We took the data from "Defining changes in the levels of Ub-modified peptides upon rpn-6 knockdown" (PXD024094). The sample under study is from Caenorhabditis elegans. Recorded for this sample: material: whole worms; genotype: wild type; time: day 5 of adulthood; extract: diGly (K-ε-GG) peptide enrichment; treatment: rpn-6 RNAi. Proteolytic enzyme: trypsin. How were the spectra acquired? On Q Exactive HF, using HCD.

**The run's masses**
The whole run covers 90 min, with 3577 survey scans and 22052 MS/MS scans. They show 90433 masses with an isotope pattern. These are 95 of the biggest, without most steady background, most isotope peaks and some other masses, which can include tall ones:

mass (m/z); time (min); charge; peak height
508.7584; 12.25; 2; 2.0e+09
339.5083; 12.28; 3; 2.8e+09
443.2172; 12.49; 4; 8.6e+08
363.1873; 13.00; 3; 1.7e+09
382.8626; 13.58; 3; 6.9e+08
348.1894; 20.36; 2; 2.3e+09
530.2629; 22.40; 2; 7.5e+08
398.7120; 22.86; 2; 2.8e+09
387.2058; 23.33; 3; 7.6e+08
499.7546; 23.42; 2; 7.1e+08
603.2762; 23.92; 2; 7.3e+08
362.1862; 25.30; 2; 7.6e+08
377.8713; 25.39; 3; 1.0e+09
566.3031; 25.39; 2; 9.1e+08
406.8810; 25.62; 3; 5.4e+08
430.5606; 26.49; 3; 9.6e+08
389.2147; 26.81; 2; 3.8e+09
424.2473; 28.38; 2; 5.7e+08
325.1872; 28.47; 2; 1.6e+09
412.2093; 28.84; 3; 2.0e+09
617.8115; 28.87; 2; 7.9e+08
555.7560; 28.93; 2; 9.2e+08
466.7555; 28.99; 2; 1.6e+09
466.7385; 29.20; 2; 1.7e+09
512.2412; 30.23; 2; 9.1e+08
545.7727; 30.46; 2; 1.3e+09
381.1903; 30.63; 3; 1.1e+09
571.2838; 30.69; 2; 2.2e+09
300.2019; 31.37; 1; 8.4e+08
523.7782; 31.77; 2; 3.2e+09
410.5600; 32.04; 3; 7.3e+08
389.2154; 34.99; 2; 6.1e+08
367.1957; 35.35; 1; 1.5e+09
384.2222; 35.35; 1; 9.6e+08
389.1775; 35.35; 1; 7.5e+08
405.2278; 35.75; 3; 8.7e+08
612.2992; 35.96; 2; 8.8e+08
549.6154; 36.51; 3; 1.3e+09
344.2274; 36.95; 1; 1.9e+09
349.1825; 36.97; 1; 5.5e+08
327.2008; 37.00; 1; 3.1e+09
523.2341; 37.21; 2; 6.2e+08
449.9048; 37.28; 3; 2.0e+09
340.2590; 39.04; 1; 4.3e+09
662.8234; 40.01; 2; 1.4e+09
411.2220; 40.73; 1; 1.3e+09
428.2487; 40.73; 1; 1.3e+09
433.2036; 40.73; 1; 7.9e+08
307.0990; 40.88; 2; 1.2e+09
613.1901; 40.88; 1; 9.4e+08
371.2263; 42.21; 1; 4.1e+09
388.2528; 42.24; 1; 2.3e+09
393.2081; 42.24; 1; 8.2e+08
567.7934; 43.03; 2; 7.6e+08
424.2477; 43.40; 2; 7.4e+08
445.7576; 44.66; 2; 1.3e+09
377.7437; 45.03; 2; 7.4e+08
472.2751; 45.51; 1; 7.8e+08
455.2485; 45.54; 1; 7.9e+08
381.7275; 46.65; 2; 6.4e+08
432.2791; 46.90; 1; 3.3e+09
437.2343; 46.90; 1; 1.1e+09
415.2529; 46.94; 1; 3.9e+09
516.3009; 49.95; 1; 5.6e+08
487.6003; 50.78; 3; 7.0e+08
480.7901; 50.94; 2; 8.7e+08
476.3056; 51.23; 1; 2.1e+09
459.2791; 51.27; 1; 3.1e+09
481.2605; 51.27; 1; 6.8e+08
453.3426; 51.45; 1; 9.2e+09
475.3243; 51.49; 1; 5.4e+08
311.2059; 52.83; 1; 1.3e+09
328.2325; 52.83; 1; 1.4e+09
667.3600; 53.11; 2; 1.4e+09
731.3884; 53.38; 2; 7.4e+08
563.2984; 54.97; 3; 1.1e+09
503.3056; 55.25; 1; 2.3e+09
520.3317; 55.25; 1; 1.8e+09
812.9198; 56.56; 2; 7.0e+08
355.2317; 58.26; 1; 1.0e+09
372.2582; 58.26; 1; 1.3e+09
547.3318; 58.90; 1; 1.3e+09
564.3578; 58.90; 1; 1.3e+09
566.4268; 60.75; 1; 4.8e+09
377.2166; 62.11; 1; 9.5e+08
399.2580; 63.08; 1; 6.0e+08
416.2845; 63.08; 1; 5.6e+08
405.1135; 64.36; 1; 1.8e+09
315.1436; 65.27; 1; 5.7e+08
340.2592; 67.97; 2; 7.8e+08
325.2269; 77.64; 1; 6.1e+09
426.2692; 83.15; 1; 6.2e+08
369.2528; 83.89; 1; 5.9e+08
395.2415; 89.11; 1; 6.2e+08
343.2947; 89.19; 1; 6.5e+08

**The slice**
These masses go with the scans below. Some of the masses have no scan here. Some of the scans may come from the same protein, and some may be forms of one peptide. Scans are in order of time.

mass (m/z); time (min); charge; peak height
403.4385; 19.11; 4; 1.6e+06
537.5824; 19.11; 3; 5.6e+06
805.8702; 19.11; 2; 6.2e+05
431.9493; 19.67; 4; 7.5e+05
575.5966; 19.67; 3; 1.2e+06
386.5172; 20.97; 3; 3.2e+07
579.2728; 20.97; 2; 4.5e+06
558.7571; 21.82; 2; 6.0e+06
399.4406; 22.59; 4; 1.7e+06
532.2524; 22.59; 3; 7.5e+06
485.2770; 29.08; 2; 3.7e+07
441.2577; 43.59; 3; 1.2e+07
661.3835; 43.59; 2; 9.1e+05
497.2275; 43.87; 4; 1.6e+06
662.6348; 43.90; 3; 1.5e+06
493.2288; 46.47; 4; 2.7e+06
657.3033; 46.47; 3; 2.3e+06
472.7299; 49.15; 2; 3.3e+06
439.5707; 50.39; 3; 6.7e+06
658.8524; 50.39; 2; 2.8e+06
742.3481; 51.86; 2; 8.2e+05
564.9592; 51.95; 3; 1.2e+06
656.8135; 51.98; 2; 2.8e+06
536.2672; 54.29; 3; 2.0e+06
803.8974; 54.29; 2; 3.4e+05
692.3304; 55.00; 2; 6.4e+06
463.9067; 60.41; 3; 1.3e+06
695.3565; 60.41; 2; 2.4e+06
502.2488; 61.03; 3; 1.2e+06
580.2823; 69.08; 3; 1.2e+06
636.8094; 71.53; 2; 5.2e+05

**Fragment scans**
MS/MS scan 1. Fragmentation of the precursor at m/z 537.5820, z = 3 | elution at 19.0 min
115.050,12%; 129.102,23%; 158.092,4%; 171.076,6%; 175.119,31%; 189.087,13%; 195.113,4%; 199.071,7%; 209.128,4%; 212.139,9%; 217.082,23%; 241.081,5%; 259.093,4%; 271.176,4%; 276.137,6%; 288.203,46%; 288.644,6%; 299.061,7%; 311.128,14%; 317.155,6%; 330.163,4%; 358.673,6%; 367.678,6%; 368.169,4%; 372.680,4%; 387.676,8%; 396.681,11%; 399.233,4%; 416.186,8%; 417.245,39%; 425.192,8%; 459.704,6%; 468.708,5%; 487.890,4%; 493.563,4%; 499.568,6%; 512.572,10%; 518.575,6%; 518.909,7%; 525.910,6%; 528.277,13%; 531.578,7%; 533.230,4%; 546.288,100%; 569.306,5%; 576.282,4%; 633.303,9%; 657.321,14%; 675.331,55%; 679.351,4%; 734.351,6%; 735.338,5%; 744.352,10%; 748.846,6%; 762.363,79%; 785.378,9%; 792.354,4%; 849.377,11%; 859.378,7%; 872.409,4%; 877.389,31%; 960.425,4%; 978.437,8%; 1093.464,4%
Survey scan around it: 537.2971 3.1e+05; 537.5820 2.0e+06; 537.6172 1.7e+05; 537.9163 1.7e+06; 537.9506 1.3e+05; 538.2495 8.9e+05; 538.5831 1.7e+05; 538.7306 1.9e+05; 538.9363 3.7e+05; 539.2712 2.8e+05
Top candidate: KM[Oxidation]K[GG]DTDSEEEIR (0.98)
From: Calmodulin (cmd-1, O16305)
Marked peaks:
  158.092 y1-NH3
  175.119 y1
  189.087 internal-DT-CO
  199.071 internal-DT-H2O
  209.128 y3²⁺
  212.139 b2-CH4SO
  217.082 internal-DT
  241.081 internal-EE-H2O
  259.093 internal-EE
  271.176 y2-NH3
  276.137 b2
  288.203 y2
  317.155 b4²⁺
  358.673 b5-H2O²⁺
  367.678 b5²⁺
  372.680 y6-H2O²⁺
  399.233 y3-H2O
  416.186 b6-H2O²⁺
  417.245 y3
  425.192 b6²⁺
  459.704 b7-H2O²⁺
  468.708 b7²⁺
  528.277 y4-H2O
  531.578 parent-H2O³⁺
  533.230 b8²⁺
  546.288 y4
  569.306 b4-CH4SO
  633.303 b4
  657.321 y5-H2O
  675.331 y5
  734.351 b5
  744.352 y6-H2O
  762.363 y6
  785.378 b6-CH4SO
  849.377 b6
  859.378 y7-H2O
  872.409 b7-CH4SO
  877.389 y7
  960.425 y8-H2O
  978.437 y8
  1093.464 y9

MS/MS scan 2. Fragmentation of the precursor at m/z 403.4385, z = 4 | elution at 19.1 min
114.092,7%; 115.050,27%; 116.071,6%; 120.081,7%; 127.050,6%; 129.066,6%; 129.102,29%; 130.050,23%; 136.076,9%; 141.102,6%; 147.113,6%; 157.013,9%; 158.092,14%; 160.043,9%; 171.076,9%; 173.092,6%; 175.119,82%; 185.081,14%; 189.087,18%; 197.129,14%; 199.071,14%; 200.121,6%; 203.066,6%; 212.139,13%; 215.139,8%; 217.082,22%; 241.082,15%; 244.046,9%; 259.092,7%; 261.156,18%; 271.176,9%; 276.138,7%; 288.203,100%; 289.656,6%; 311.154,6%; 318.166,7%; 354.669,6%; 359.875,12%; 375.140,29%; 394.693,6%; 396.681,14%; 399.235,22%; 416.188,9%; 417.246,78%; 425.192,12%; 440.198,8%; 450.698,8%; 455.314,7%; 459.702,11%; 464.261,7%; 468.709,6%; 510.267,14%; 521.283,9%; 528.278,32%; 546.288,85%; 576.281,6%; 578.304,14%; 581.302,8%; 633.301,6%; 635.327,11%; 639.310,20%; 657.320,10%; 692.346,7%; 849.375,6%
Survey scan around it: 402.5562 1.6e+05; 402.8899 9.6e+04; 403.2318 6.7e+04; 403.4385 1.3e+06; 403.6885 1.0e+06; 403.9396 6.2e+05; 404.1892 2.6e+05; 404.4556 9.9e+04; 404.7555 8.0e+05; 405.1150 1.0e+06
The same neutral mass as scan 1, at another charge and at about the same time. Recurring here: that scan's b4, b6, b6²⁺, b7²⁺, y1, y2, y3 and y4.
Top candidate: KM[Oxidation]K[GG]DTDSEEEIR (0.95)
From: Calmodulin (cmd-1, O16305)
Marked peaks:
  158.092 y1-NH3
  175.119 y1
  189.087 internal-DT-CO
  199.071 internal-DT-H2O
  200.121 y3-H2O²⁺
  203.066 internal-DS
  212.139 b2-CH4SO
  217.082 internal-DT
  241.082 internal-EE-H2O
  259.092 internal-EE
  271.176 y2-NH3
  276.138 b2
  288.203 y2
  399.235 y3-H2O
  416.188 b6-H2O²⁺
  417.246 y3
  425.192 b6²⁺
  459.702 b7-H2O²⁺
  468.709 b7²⁺
  528.278 y4-H2O
  546.288 y4
  633.301 b4
  657.320 y5-H2O
  849.375 b6

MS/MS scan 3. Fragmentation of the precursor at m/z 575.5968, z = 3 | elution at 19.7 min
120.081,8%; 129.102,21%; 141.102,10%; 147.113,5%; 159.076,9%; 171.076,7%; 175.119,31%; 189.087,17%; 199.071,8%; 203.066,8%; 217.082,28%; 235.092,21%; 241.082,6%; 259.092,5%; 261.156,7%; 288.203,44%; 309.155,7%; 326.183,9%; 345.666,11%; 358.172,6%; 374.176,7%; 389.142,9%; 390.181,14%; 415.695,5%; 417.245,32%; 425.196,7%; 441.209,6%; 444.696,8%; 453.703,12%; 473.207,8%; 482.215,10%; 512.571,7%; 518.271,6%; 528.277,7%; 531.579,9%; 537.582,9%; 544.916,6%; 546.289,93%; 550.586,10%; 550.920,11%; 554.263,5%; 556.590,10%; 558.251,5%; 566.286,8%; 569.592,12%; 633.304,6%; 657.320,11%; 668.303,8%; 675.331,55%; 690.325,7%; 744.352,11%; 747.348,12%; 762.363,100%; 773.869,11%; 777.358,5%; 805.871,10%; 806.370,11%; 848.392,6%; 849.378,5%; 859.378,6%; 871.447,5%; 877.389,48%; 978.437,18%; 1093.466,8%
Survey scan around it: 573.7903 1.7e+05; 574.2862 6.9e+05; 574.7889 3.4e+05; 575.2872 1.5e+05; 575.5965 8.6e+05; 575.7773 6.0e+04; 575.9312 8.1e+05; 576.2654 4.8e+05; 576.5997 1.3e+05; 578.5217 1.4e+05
Against scan 2, the neutral mass is about 114.04 Da heavier. Shared peaks include scan 2's y1, y2, y3 and y4. Shifted by that mass, divided by the ion's charge: scan 2's b2 to 390.181, b4 to 747.348, b6²⁺ to 482.215.
Top candidate: K[GG]M[Oxidation]K[GG]DTDSEEEIR (0.90)
From: Calmodulin (cmd-1, O16305)
Marked peaks:
  175.119 y1
  189.087 internal-DT-CO
  199.071 internal-DT-H2O
  203.066 internal-DS
  217.082 internal-DT
  241.082 internal-EE-H2O
  259.092 internal-EE
  288.203 y2
  326.183 b2-CH4SO
  358.172 internal-K[GG]D
  374.176 b4²⁺
  390.181 b2
  415.695 b5-H2O²⁺
  417.245 y3
  473.207 b6-H2O²⁺
  482.215 b6²⁺
  528.277 y4-H2O
  546.289 y4
  554.263 parent-CH4SO³⁺
  569.592 parent-H2O³⁺
  657.320 y5-H2O
  668.303 y10²⁺
  675.331 y5
  744.352 y6-H2O
  747.348 b4
  762.363 y6
  848.392 b5
  859.378 y7-H2O
  877.389 y7
  978.437 y8
  1093.466 y9

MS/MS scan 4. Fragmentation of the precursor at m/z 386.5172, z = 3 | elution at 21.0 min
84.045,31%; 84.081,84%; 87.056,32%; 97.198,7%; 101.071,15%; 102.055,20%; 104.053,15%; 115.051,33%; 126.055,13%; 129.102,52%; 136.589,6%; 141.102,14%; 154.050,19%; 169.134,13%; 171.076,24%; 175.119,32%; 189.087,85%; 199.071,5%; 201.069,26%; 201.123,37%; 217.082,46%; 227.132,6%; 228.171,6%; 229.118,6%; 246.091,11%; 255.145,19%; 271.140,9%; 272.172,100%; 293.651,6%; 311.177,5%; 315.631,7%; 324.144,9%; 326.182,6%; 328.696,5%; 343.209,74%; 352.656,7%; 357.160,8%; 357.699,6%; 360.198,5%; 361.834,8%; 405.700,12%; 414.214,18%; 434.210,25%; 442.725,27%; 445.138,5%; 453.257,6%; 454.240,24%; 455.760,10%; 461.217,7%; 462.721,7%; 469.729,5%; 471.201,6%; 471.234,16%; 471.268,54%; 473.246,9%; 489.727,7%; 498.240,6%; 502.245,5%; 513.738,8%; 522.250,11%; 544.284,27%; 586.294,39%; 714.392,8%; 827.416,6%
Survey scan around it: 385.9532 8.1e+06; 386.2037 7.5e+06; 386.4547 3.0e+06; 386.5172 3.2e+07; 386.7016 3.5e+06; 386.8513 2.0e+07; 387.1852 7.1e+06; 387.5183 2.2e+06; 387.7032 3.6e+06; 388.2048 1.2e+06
Top candidate: SEC[Nethylmaleimide]K[GG]QAPR (0.99)
From: Ovule protein (C50A2.3, U4PRX0)
Marked peaks:
  84.045 immonium E-H2O
  101.071 immonium Q
  102.055 immonium E
  136.589 y2²⁺
  175.119 y1
  189.087 a2
  199.071 b2-H2O
  217.082 b2
  255.145 y2-NH3
  272.172 y2
  326.182 y3-NH3
  343.209 y3
  445.138 b3
  453.257 y4-H2O
  454.240 y4-NH3
  462.721 y6-NH3²⁺
  471.234 y6²⁺
  471.268 y4

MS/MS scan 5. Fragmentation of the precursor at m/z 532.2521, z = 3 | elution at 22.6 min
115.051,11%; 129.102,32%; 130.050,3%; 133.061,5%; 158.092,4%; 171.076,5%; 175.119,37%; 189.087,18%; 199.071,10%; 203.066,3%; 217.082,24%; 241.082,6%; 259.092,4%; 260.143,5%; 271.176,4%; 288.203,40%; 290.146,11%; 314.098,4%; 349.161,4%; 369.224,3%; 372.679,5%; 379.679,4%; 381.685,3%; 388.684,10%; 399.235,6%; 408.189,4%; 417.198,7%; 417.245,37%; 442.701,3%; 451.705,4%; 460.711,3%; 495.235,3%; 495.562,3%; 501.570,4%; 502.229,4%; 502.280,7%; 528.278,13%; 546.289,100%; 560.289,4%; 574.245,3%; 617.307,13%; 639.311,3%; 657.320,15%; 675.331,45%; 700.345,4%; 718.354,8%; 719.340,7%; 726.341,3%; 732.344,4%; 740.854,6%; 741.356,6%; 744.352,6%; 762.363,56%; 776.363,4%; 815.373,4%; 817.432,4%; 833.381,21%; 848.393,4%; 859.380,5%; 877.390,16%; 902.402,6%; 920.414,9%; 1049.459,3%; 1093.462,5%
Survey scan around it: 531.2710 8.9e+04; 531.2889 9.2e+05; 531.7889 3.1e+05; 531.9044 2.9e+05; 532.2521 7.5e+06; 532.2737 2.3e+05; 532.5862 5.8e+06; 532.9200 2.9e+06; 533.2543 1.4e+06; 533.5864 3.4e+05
Relative to scan 1, this peptide measures about 15.99 Da lighter. Recurring here: that scan's y1, y2, y3, y4, y5, y6, y7 and y9. Shifted by that mass, divided by the ion's charge: that scan's b2 to 260.143, b4 to 617.307, b5 to 718.354, b6 to 833.381, b6²⁺ to 417.198.
Top candidate: KMK[GG]DTDSEEEIR (0.99)
From: Calmodulin (cmd-1, O16305)
Marked peaks:
  158.092 y1-NH3
  175.119 y1
  189.087 internal-DT-CO
  199.071 internal-DT-H2O
  203.066 internal-DS
  217.082 internal-DT
  241.082 internal-EE-H2O
  259.092 internal-EE
  260.143 b2
  271.176 y2-NH3
  288.203 y2
  372.679 y6-H2O²⁺
  381.685 y6²⁺
  399.235 y3-H2O
  408.189 b6-H2O²⁺
  417.198 b6²⁺
  417.245 y3
  451.705 b7-H2O²⁺
  460.711 b7²⁺
  502.280 b3
  528.278 y4-H2O
  546.289 y4
  574.245 internal-K[GG]DTD
  617.307 b4
  657.320 y5-H2O
  675.331 y5
  700.345 b5-H2O
  718.354 b5
  744.352 y6-H2O
  762.363 y6
  815.373 b6-H2O
  833.381 b6
  859.380 y7-H2O
  877.390 y7
  902.402 b7-H2O
  920.414 b7
  1049.459 b8
  1093.462 y9

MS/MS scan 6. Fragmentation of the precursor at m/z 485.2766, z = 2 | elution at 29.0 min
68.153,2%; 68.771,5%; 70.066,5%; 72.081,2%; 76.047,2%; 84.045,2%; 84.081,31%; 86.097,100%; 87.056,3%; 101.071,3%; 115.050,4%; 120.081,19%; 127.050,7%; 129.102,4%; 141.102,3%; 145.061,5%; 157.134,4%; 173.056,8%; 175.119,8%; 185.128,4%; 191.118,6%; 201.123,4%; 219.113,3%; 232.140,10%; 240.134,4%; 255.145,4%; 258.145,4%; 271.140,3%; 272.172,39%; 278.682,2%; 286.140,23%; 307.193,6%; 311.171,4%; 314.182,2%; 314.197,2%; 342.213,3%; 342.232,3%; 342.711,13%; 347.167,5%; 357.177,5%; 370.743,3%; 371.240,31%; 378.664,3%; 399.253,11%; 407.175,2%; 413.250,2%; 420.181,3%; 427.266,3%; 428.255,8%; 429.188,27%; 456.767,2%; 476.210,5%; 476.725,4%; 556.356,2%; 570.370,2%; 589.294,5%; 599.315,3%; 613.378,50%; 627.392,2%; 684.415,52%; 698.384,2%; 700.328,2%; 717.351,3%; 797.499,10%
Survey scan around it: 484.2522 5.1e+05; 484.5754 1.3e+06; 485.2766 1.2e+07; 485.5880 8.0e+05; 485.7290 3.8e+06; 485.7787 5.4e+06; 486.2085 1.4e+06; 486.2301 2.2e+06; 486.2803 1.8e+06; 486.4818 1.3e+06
Top candidate: GDLAK[GG]VPR (0.99)
From: Tubulin alpha-2 chain (tba-2, P34690) (or a close relative)
Marked peaks:
  70.066 immonium P
  72.081 immonium V
  86.097 immonium L/I
  145.061 a2
  157.134 internal-LA-CO
  173.056 b2
  175.119 y1
  185.128 internal-LA
  255.145 y2-NH3
  258.145 a3
  272.172 y2
  286.140 b3
  307.193 y4²⁺
  314.182 internal-AK[GG]
  342.213 internal-K[GG]V
  342.711 y5²⁺
  357.177 b4
  371.240 y3
  399.253 y6²⁺
  413.250 internal-AK[GG]V
  427.266 internal-LAK[GG]
  456.767 y7²⁺
  599.315 b5
  613.378 y4
  684.415 y5
  698.384 b6
  797.499 y6

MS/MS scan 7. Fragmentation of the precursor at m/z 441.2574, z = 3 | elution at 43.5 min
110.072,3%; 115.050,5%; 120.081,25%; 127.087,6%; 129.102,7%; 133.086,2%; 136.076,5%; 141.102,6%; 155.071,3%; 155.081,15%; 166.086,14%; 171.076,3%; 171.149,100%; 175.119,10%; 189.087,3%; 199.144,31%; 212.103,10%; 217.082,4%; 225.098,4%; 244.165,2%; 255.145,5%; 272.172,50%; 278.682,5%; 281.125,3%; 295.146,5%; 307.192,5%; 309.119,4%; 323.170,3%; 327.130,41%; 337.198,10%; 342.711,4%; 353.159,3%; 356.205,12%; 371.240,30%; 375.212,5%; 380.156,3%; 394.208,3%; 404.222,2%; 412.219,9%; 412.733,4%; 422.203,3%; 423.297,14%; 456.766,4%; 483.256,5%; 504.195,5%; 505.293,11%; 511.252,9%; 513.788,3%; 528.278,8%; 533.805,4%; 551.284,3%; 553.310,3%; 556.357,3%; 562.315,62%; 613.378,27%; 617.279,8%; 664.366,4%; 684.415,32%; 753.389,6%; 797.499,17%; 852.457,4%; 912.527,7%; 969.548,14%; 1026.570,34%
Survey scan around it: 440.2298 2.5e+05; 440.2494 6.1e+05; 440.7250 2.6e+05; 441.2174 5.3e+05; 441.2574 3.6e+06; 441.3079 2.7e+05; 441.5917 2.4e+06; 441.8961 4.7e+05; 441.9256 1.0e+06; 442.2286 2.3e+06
Against scan 6, the neutral mass is about 352.21 Da heavier. Shared peaks include scan 6's y2, y3, y4, y4²⁺, y5, y5²⁺, y6 and y7²⁺.
Top candidate: VVPGGDLAK[GG]VPR (0.99)
From: Tubulin alpha-2 chain (tba-2, P34690) (or a close relative)
Marked peaks:
  115.050 internal-GG
  127.087 internal-PG-CO
  155.081 internal-PG
  171.149 a2
  175.119 y1
  199.144 b2
  212.103 internal-PGG
  255.145 y2-NH3
  272.172 y2
  307.192 y4²⁺
  327.130 internal-PGGD
  342.711 y5²⁺
  371.240 y3
  375.212 y10³⁺
  456.766 y7²⁺
  511.252 internal-PGGDLA
  513.788 y9²⁺
  553.310 y10-H2O²⁺
  562.315 y10²⁺
  613.378 y4
  684.415 y5
  797.499 y6
  912.527 y7
  969.548 y8
  1026.570 y9

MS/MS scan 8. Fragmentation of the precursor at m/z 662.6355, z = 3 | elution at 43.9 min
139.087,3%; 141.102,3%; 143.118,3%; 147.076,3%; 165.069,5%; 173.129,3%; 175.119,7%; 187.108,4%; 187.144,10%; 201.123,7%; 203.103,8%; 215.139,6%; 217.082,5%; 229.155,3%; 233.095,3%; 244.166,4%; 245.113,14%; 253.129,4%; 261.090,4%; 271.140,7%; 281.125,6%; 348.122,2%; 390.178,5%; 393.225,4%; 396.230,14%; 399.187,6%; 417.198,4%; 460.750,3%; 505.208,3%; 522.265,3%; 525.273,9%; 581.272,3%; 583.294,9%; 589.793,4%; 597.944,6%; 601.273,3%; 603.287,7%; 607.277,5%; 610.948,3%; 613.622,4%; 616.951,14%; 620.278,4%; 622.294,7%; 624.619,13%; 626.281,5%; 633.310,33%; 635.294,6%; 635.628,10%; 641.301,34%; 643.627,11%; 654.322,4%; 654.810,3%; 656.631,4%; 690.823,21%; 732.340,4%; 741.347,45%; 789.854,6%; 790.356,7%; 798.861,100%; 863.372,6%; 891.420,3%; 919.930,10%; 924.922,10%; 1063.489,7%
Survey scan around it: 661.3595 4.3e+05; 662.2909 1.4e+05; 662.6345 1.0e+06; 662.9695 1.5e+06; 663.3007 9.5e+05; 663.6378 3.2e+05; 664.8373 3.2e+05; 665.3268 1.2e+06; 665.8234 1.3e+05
Top candidate: M[Oxidation]K[GG]DTDSEEEIREAFR (0.99)
From: Calmodulin (cmd-1, O16305)
Marked peaks:
  175.119 y1
  217.082 internal-DT
  390.178 b2
  393.225 y3
  396.230 y6²⁺
  460.750 y7²⁺
  505.208 b3
  522.265 y4
  525.273 y8²⁺
  589.793 y9²⁺
  613.622 y14³⁺
  633.310 y10²⁺
  641.301 parent-CH4SO³⁺
  656.631 parent-H2O³⁺
  690.823 y11²⁺
  732.340 y12-H2O²⁺
  741.347 y12²⁺
  789.854 y13-H2O²⁺
  790.356 y13-H2O²⁺+i
  798.861 y13²⁺
  919.930 y14²⁺

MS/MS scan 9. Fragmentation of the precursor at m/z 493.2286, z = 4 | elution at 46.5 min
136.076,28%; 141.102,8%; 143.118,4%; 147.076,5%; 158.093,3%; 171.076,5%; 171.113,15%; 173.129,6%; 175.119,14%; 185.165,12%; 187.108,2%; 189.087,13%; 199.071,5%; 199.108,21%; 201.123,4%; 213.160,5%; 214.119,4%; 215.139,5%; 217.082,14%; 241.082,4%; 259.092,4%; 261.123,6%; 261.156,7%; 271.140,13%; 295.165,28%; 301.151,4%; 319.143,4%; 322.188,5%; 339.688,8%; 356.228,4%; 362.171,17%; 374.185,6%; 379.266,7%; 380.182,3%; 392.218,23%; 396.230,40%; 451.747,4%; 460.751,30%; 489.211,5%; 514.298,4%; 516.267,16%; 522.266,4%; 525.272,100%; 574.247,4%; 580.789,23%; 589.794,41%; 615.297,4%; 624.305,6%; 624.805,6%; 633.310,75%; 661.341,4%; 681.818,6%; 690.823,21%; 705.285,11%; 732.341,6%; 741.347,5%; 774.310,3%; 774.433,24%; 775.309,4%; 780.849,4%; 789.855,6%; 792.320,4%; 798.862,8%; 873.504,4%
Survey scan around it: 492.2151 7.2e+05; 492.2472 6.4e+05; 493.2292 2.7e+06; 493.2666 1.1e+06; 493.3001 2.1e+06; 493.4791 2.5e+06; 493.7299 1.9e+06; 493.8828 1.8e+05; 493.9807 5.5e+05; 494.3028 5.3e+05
Against scan 8, the neutral mass is about 16.00 Da lighter. Shared peaks include scan 8's y6²⁺, y7²⁺, y8²⁺, y9²⁺, y10²⁺, y11²⁺, y12²⁺ and y13²⁺. Moved by the same mass: that scan's b2 to 374.185, b3 to 489.211.
Top candidate: MK[GG]DTDSEEEIREAFR (0.99)
From: Calmodulin (cmd-1, O16305)
Marked peaks:
  158.093 y1-NH3
  175.119 y1
  189.087 internal-DT-CO
  199.071 internal-DT-H2O
  217.082 internal-DT
  241.082 internal-EE-H2O
  259.092 internal-EE
  322.188 y2
  339.688 y5²⁺
  374.185 b2
  396.230 y6²⁺
  451.747 y7-H2O²⁺
  460.751 y7²⁺
  489.211 b3
  516.267 y8-H2O²⁺
  522.266 y4
  525.272 y8²⁺
  574.247 internal-K[GG]DTD
  580.789 y9-H2O²⁺
  589.794 y9²⁺
  624.305 y10-H2O²⁺
  624.805 y10-H2O²⁺+i
  633.310 y10²⁺
  661.341 y5-NH3
  681.818 y11-H2O²⁺
  690.823 y11²⁺
  705.285 b5
  732.341 y12-H2O²⁺
  741.347 y12²⁺
  774.310 b6-H2O
  774.433 y6-NH3
  789.855 y13-H2O²⁺
  792.320 b6
  798.862 y13²⁺

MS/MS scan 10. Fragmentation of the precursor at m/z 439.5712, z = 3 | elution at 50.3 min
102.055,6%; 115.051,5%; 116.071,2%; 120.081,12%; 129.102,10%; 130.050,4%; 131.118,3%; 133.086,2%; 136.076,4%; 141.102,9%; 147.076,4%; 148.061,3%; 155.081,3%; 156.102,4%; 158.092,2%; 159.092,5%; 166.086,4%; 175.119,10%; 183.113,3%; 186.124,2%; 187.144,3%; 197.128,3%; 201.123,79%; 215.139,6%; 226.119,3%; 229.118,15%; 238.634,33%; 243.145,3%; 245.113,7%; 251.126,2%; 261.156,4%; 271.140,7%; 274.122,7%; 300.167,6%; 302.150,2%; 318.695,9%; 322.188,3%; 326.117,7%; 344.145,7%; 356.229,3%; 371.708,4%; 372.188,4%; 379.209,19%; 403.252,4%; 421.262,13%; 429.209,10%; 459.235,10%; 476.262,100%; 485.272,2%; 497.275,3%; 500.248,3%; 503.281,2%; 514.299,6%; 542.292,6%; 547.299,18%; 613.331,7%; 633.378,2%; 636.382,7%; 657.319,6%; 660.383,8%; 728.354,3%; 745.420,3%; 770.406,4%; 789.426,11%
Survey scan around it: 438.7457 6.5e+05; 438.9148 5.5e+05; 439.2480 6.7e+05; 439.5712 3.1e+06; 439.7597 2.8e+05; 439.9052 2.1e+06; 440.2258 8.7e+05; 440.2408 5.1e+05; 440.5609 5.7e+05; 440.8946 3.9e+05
Top candidate: DIGK[GG]EIAPGFR (0.99)
From: Ovule protein (C50A2.3, U4PRX0)
Marked peaks:
  102.055 immonium E
  120.081 immonium F
  155.081 internal-PG
  158.092 y1-NH3
  175.119 y1
  201.123 a2
  226.119 internal-APG
  229.118 b2
  238.634 y4²⁺
  300.167 internal-GK[GG]
  302.150 internal-PGF
  322.188 y2
  372.188 internal-K[GG]E
  379.209 y3
  429.209 internal-GK[GG]E
  459.235 y4-NH3
  476.262 y4
  485.272 internal-K[GG]EI
  542.292 internal-IGK[GG]E
  547.299 y5
  657.319 b5
  660.383 y6
  770.406 b6
  789.426 y7

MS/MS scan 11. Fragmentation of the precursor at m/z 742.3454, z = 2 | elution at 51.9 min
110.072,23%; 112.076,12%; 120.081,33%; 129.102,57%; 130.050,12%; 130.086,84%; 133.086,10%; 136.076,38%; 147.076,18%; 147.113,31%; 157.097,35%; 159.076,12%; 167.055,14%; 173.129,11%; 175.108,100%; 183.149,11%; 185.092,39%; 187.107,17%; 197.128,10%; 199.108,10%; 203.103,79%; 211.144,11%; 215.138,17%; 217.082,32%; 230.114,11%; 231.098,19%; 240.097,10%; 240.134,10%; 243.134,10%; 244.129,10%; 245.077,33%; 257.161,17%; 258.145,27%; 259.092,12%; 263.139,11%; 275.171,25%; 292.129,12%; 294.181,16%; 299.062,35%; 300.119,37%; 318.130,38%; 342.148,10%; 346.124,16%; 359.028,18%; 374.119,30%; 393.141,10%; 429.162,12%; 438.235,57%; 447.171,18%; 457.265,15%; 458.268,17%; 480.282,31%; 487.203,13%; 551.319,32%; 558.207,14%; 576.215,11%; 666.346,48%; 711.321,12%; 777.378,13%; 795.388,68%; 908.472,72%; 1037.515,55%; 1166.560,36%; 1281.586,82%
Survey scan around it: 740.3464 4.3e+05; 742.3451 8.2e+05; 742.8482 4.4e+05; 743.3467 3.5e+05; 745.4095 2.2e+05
Top candidate: TTDEELEDLYQK (0.99)
From: Eukaryotic translation initiation factor 2 subunit 1 (eif-2alpha, Q9BKU3)
Marked peaks:
  129.102 y1-H2O
  130.086 y1-NH3
  136.076 immonium Y
  147.113 y1
  175.108 a2
  185.092 b2-H2O
  203.103 b2
  215.138 internal-EL-CO
  217.082 internal-TD
  231.098 internal-EE-CO
  243.134 internal-EL
  245.077 internal-DE
  257.161 y2-H2O
  258.145 y2-NH3
  259.092 internal-EE
  275.171 y2
  292.129 internal-YQ
  300.119 b3-H2O
  318.130 b3
  346.124 internal-TDE
  374.119 internal-DEE
  429.162 b4-H2O
  438.235 y3
  447.171 b4
  487.203 internal-DEEL
  551.319 y4
  558.207 b5-H2O
  576.215 b5
  666.346 y5
  777.378 y6-H2O
  795.388 y6
  908.472 y7
  1037.515 y8
  1166.560 y9
  1281.586 y10

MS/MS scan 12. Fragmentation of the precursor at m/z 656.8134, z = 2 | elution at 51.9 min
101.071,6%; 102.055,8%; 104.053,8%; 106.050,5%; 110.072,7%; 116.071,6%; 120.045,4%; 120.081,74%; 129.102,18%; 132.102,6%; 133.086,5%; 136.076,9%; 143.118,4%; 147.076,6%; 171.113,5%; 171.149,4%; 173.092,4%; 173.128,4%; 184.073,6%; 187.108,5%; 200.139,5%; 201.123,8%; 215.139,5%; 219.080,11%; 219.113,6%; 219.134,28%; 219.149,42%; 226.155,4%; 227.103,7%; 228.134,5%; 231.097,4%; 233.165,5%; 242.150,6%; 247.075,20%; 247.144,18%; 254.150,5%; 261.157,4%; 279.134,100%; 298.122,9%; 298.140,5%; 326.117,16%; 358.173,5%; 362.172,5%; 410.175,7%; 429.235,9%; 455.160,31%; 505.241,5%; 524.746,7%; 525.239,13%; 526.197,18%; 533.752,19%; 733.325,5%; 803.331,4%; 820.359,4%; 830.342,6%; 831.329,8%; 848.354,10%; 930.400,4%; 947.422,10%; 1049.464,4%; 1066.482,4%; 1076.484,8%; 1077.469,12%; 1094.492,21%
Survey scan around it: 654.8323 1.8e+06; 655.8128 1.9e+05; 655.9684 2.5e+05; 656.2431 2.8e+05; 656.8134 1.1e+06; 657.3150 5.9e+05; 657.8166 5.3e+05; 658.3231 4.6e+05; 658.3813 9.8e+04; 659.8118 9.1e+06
Top candidate: VFDK[GG]DGNGFIS (0.99)
From: Calmodulin (cmd-1, O16305)
Marked peaks:
  106.050 y1
  120.081 immonium F
  201.123 y2-H2O
  219.134 y2
  219.149 a2
  247.144 b2
  362.172 b3
  505.241 internal-FDK[GG]
  930.400 b8-NH3
  947.422 b8
  1049.464 y9-NH3
  1066.482 y9
  1076.484 b9-H2O
  1077.469 b9-NH3
  1094.492 b9

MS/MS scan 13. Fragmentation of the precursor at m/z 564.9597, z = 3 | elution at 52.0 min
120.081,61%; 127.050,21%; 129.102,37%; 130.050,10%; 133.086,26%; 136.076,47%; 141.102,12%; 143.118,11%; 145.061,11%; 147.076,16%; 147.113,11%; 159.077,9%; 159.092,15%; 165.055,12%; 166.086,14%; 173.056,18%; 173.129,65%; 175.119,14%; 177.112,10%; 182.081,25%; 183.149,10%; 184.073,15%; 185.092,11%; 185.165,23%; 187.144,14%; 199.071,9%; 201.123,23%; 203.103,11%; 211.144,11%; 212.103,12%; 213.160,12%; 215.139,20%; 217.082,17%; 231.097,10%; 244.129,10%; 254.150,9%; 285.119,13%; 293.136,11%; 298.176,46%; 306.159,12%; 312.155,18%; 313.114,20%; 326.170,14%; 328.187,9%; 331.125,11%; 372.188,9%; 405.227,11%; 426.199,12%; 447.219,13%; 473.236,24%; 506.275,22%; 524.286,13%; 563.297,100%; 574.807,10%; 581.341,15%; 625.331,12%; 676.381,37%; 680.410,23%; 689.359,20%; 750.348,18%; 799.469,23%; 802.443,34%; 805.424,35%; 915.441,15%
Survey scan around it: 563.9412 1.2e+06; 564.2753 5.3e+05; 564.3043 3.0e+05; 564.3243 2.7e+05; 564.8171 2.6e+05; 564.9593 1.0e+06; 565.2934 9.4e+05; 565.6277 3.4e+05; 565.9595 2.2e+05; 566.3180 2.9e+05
Top candidate: GDGTITTK[GG]ELGTVMR (0.99)
From: Calmodulin (cmd-1, O16305)
Marked peaks:
  145.061 a2
  173.056 b2
  175.119 y1
  306.159 y2
  313.114 b4-H2O
  331.125 b4
  405.227 y3
  426.199 b5-H2O
  473.236 internal-TK[GG]E
  506.275 y4
  524.286 y8²⁺
  563.297 y5
  574.807 y9²⁺
  625.331 y10²⁺
  676.381 y6
  805.424 y7

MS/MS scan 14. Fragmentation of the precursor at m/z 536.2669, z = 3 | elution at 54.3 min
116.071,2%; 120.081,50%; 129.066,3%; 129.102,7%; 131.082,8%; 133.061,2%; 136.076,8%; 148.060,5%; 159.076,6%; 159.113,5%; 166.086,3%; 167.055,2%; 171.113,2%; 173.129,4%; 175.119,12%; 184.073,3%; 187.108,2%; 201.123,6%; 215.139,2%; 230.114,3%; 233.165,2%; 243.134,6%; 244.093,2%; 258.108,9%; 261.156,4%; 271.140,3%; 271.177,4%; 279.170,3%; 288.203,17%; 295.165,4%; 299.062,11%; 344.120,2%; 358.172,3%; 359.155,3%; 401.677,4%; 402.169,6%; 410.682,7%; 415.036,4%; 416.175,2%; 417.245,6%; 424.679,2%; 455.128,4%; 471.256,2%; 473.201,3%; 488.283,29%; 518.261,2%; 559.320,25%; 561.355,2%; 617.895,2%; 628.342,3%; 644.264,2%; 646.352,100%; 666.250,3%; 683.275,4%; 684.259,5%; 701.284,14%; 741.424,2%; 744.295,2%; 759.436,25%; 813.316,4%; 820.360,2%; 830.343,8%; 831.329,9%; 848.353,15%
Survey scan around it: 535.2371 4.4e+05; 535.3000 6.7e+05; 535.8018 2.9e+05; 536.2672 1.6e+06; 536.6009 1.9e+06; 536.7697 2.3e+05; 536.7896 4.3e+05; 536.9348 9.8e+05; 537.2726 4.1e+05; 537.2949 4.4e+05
Top candidate: DK[GG]DGNGFISAAELR (0.99)
From: Calmodulin (cmd-1, O16305)
Marked peaks:
  120.081 immonium F
  131.082 internal-SA-CO
  159.076 internal-SA
  173.129 internal-IS-CO
  175.119 y1
  201.123 internal-IS
  215.139 internal-EL-CO
  230.114 internal-SAA
  243.134 internal-EL
  271.177 y2-NH3
  288.203 y2
  344.120 internal-DGNG
  358.172 b2
  359.155 internal-SAAE
  417.245 y3
  424.679 b7²⁺
  471.256 y4-NH3
  473.201 b3
  488.283 y4
  559.320 y5
  628.342 y6-H2O
  644.264 b5
  646.352 y6
  683.275 b6-H2O
  684.259 b6-NH3
  701.284 b6
  741.424 y7-H2O
  759.436 y7
  820.360 a7
  830.343 b7-H2O
  831.329 b7-NH3
  848.353 b7

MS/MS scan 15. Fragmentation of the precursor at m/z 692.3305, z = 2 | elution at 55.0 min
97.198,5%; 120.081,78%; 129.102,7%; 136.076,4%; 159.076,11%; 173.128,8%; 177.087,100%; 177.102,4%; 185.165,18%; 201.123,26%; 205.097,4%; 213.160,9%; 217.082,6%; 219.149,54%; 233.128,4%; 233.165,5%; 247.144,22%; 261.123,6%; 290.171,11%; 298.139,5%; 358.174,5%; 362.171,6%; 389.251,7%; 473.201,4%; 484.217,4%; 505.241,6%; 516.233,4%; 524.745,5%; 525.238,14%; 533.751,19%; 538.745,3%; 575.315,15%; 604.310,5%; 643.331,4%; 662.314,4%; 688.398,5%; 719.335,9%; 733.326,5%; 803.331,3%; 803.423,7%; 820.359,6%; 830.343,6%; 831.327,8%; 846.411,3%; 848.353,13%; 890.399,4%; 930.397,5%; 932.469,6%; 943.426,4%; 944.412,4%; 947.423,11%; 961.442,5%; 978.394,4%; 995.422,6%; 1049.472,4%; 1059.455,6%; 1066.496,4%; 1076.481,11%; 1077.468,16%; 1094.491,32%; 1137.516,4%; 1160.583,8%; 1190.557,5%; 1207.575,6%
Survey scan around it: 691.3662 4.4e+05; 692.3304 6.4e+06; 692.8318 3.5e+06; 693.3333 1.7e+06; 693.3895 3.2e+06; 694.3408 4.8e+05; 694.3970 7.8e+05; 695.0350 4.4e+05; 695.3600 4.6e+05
Compared with scan 12, the neutral mass is about 71.03 Da heavier. Recurring here: that scan's b2, b3, b8 and b9. Moved by the same mass: that scan's y1 to 177.087 (y2 here), y2 to 290.171 (y3 here), y9 to 1137.516 (y10 here).
Top candidate: VFDK[GG]DGNGFISA (0.99)
From: Calmodulin (cmd-1, O16305)
Marked peaks:
  120.081 immonium F
  159.076 y2-H2O
  173.128 internal-IS-CO
  177.087 y2
  177.102 internal-GF-CO
  201.123 internal-IS
  205.097 internal-GF
  219.149 a2
  247.144 b2
  290.171 y3
  358.174 internal-DK[GG]
  362.171 b3
  473.201 internal-DK[GG]D
  505.241 internal-FDK[GG]
  538.745 b9-H2O²⁺
  604.310 b4
  719.335 b5
  890.399 b7
  930.397 b8-NH3
  947.423 b8
  1066.496 a9
  1076.481 b9-H2O
  1077.468 b9-NH3
  1094.491 b9
  1137.516 y10
  1190.557 b10-NH3
  1207.575 b10

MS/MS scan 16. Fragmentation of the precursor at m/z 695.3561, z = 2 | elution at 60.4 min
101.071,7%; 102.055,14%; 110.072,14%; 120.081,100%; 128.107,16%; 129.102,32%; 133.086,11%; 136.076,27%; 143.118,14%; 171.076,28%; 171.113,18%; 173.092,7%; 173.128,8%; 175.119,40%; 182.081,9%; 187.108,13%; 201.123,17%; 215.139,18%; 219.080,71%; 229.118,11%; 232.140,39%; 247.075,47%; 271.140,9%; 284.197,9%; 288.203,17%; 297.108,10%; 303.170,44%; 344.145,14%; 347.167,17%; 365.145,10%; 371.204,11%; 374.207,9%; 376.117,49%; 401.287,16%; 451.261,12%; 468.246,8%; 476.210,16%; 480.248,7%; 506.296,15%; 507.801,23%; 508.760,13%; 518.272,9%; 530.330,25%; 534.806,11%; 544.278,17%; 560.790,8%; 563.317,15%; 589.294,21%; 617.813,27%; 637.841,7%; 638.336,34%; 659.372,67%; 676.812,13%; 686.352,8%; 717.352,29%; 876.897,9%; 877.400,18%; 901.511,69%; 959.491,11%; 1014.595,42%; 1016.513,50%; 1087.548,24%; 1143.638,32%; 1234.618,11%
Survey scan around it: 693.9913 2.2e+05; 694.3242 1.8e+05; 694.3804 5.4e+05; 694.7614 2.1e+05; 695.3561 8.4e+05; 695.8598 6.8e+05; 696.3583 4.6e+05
Top candidate: DMELK[GG]EELLR (0.99)
From: Eukaryotic initiation factor 4A (inf-1, P27639)
Marked peaks:
  102.055 immonium E
  175.119 y1
  219.080 a2
  247.075 b2
  288.203 y2
  376.117 b3
  401.287 y3
  451.261 y6²⁺
  507.801 y7²⁺
  530.330 y4
  563.317 y8-H2O²⁺
  637.841 y9²⁺
  659.372 y5
  686.352 parent-H2O²⁺
  901.511 y6
  1014.595 y7
  1143.638 y8

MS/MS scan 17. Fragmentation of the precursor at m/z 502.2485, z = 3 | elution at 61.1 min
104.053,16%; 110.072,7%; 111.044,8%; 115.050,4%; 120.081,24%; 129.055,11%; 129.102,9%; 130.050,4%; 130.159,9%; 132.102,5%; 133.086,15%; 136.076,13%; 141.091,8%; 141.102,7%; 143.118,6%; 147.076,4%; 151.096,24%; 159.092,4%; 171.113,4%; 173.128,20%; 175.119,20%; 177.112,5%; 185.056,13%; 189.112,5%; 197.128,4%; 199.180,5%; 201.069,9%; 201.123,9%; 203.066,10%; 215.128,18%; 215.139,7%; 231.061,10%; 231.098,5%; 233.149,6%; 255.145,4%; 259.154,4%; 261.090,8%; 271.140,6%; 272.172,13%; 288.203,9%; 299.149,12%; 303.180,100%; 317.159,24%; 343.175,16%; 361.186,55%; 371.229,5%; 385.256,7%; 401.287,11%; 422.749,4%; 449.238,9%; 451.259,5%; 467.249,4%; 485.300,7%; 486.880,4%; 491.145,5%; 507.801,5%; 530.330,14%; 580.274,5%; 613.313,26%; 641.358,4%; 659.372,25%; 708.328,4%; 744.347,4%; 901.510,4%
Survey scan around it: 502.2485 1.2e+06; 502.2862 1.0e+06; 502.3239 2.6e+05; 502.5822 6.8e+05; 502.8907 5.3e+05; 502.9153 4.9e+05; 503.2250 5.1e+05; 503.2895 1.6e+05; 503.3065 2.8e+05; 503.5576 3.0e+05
Against scan 16, the neutral mass is about 115.03 Da heavier. Shared peaks include that scan's y1, y2, y3, y4, y5, y6, y6²⁺ and y7²⁺. Shifted by that mass: scan 16's b3 to 491.145 (b4 here).
Top candidate: DDMELK[GG]EELLR (0.99)
From: Eukaryotic initiation factor 4A (inf-1, P27639)
Marked peaks:
  104.053 immonium M
  175.119 y1
  203.066 a2
  231.061 b2
  288.203 y2
  401.287 y3
  451.259 y6²⁺
  491.145 b4
  507.801 y7²⁺
  530.330 y4
  641.358 y5-H2O
  659.372 y5
  901.510 y6

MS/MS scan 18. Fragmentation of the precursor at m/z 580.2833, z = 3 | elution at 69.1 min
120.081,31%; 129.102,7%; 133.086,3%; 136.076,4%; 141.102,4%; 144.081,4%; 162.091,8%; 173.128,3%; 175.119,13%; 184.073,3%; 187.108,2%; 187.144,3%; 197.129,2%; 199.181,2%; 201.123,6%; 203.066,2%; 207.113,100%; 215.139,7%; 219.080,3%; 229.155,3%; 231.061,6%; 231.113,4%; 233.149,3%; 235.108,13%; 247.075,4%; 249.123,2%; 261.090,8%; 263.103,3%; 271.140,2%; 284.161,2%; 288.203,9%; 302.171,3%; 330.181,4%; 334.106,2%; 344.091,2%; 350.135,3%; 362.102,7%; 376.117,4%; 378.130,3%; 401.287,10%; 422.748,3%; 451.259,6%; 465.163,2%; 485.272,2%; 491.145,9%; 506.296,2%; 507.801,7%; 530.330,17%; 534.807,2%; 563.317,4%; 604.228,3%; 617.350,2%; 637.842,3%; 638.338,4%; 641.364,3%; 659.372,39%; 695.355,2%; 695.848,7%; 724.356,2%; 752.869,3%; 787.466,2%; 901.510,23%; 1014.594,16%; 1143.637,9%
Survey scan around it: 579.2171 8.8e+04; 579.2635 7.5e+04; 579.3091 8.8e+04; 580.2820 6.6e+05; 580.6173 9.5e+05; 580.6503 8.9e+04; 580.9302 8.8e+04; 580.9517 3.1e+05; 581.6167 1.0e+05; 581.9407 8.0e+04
Against scan 17, the neutral mass is about 234.10 Da heavier. Recurring here: scan 17's y1, y2, y3, y4, y5, y6, y6²⁺ and y7²⁺. Shifted by that mass: scan 17's b2 to 465.163 (b4 here).
Top candidate: SFDDMELK[GG]EELLR (0.99)
From: Eukaryotic initiation factor 4A (inf-1, P27639)
Marked peaks:
  120.081 immonium F
  175.119 y1
  203.066 internal-DD-CO
  207.113 a2
  219.080 internal-DM-CO
  231.061 internal-DD
  235.108 b2
  247.075 internal-DM
  261.090 internal-ME
  263.103 internal-FD
  288.203 y2
  350.135 b3
  362.102 internal-DDM
  376.117 internal-DME
  378.130 internal-FDD
  401.287 y3
  451.259 y6²⁺
  465.163 b4
  485.272 internal-ELK[GG]
  491.145 internal-DDME
  507.801 y7²⁺
  530.330 y4
  563.317 y8-H2O²⁺
  637.842 y9²⁺
  638.338 y9²⁺+i
  641.364 y5-H2O
  659.372 y5
  695.355 y10²⁺
  752.869 y11²⁺
  901.510 y6
  1014.594 y7
  1143.637 y8

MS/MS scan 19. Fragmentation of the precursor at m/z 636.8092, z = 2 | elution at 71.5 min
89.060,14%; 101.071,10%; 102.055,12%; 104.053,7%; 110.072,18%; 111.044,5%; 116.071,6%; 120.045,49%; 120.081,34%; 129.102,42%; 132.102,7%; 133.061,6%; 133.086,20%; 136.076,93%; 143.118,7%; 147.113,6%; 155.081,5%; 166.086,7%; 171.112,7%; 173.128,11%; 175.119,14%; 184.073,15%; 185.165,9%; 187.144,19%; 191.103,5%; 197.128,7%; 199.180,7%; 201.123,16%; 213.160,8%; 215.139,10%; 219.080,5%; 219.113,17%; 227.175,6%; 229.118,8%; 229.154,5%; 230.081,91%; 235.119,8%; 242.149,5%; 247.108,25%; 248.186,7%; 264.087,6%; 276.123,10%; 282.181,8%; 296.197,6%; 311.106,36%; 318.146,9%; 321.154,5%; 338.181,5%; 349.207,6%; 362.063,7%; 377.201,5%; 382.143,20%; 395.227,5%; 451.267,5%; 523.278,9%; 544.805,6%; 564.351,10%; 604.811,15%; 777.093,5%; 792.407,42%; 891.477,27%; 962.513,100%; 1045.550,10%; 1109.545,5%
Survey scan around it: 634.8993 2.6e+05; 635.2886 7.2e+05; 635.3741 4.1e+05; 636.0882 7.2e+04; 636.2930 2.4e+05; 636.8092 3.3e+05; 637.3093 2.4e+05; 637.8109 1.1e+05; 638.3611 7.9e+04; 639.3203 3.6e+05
Top candidate: YM[Oxidation]AVC[Nethylmaleimide]LLYR (0.99)
From: Tubulin alpha-2 chain (tba-2, P34690) (or a close relative)
Marked peaks:
  104.053 immonium M
  136.076 immonium Y
  175.119 y1
  247.108 b2-CH4SO
  311.106 b2
  318.146 b3-CH4SO
  321.154 y2-NH3
  338.181 y2
  382.143 b3
  451.267 y3
  564.351 y4
  604.811 parent-CH4SO²⁺
  792.407 y5
  891.477 y6
  962.513 y7
  1045.550 y8-CH4SO
  1109.545 y8

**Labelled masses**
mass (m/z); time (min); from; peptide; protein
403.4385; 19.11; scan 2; KM[Oxidation]K[GG]DTDSEEEIR; cmd-1
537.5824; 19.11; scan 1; KM[Oxidation]K[GG]DTDSEEEIR; cmd-1
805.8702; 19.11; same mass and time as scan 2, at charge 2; KM[Oxidation]K[GG]DTDSEEEIR; cmd-1
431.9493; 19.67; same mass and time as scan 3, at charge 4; K[GG]M[Oxidation]K[GG]DTDSEEEIR; cmd-1
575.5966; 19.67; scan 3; K[GG]M[Oxidation]K[GG]DTDSEEEIR; cmd-1
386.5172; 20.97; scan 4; SEC[Nethylmaleimide]K[GG]QAPR; C50A2.3
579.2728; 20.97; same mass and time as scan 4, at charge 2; SEC[Nethylmaleimide]K[GG]QAPR; C50A2.3
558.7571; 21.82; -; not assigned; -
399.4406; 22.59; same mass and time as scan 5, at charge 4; KMK[GG]DTDSEEEIR; cmd-1
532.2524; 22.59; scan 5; KMK[GG]DTDSEEEIR; cmd-1
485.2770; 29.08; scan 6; GDLAK[GG]VPR; tba-2 (or a close relative)
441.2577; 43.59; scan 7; VVPGGDLAK[GG]VPR; tba-2 (or a close relative)
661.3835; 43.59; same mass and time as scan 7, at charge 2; VVPGGDLAK[GG]VPR; tba-2 (or a close relative)
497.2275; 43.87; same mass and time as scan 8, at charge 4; M[Oxidation]K[GG]DTDSEEEIREAFR; cmd-1
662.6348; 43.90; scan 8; M[Oxidation]K[GG]DTDSEEEIREAFR; cmd-1
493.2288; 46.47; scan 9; MK[GG]DTDSEEEIREAFR; cmd-1
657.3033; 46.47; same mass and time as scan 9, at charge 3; MK[GG]DTDSEEEIREAFR; cmd-1
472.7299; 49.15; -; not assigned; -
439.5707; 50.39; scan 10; DIGK[GG]EIAPGFR; C50A2.3
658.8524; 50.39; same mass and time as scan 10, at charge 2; DIGK[GG]EIAPGFR; C50A2.3
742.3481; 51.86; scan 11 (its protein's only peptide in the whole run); TTDEELEDLYQK; eif-2alpha (rests on one peptide)
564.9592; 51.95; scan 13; GDGTITTK[GG]ELGTVMR; cmd-1
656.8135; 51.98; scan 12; VFDK[GG]DGNGFIS; cmd-1
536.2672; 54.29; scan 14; DK[GG]DGNGFISAAELR; cmd-1
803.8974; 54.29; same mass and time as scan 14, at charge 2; DK[GG]DGNGFISAAELR; cmd-1
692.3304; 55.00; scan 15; VFDK[GG]DGNGFISA; cmd-1
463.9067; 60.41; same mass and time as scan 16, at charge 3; DMELK[GG]EELLR; inf-1
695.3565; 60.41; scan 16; DMELK[GG]EELLR; inf-1
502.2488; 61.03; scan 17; DDMELK[GG]EELLR; inf-1
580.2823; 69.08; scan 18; SFDDMELK[GG]EELLR; inf-1
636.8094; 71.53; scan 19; YM[Oxidation]AVC[Nethylmaleimide]LLYR; tba-2 (or a close relative)

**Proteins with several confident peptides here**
- Scans 1, 2, 3, 5, 8, 9, 12, 13, 14 and 15: 6 peptides of Calmodulin (cmd-1, O16305). These scans cover residues 24-38 and 76-107 of its 149 residues.
- Scans 4 and 10: 2 peptides of Ovule protein (C50A2.3, U4PRX0). These scans cover residues 133-143 and 189-196 of its 216 residues.
- Scans 6, 7 and 19: 3 peptides of Tubulin alpha-2 chain (tba-2, P34690). These scans cover residues 310-318 and 360-371 of its 448 residues. Each could also come from a close relative.
- Scans 16, 17 and 18: 3 peptides of Eukaryotic initiation factor 4A (inf-1, P27639). These scans cover residues 30-42 of its 402 residues.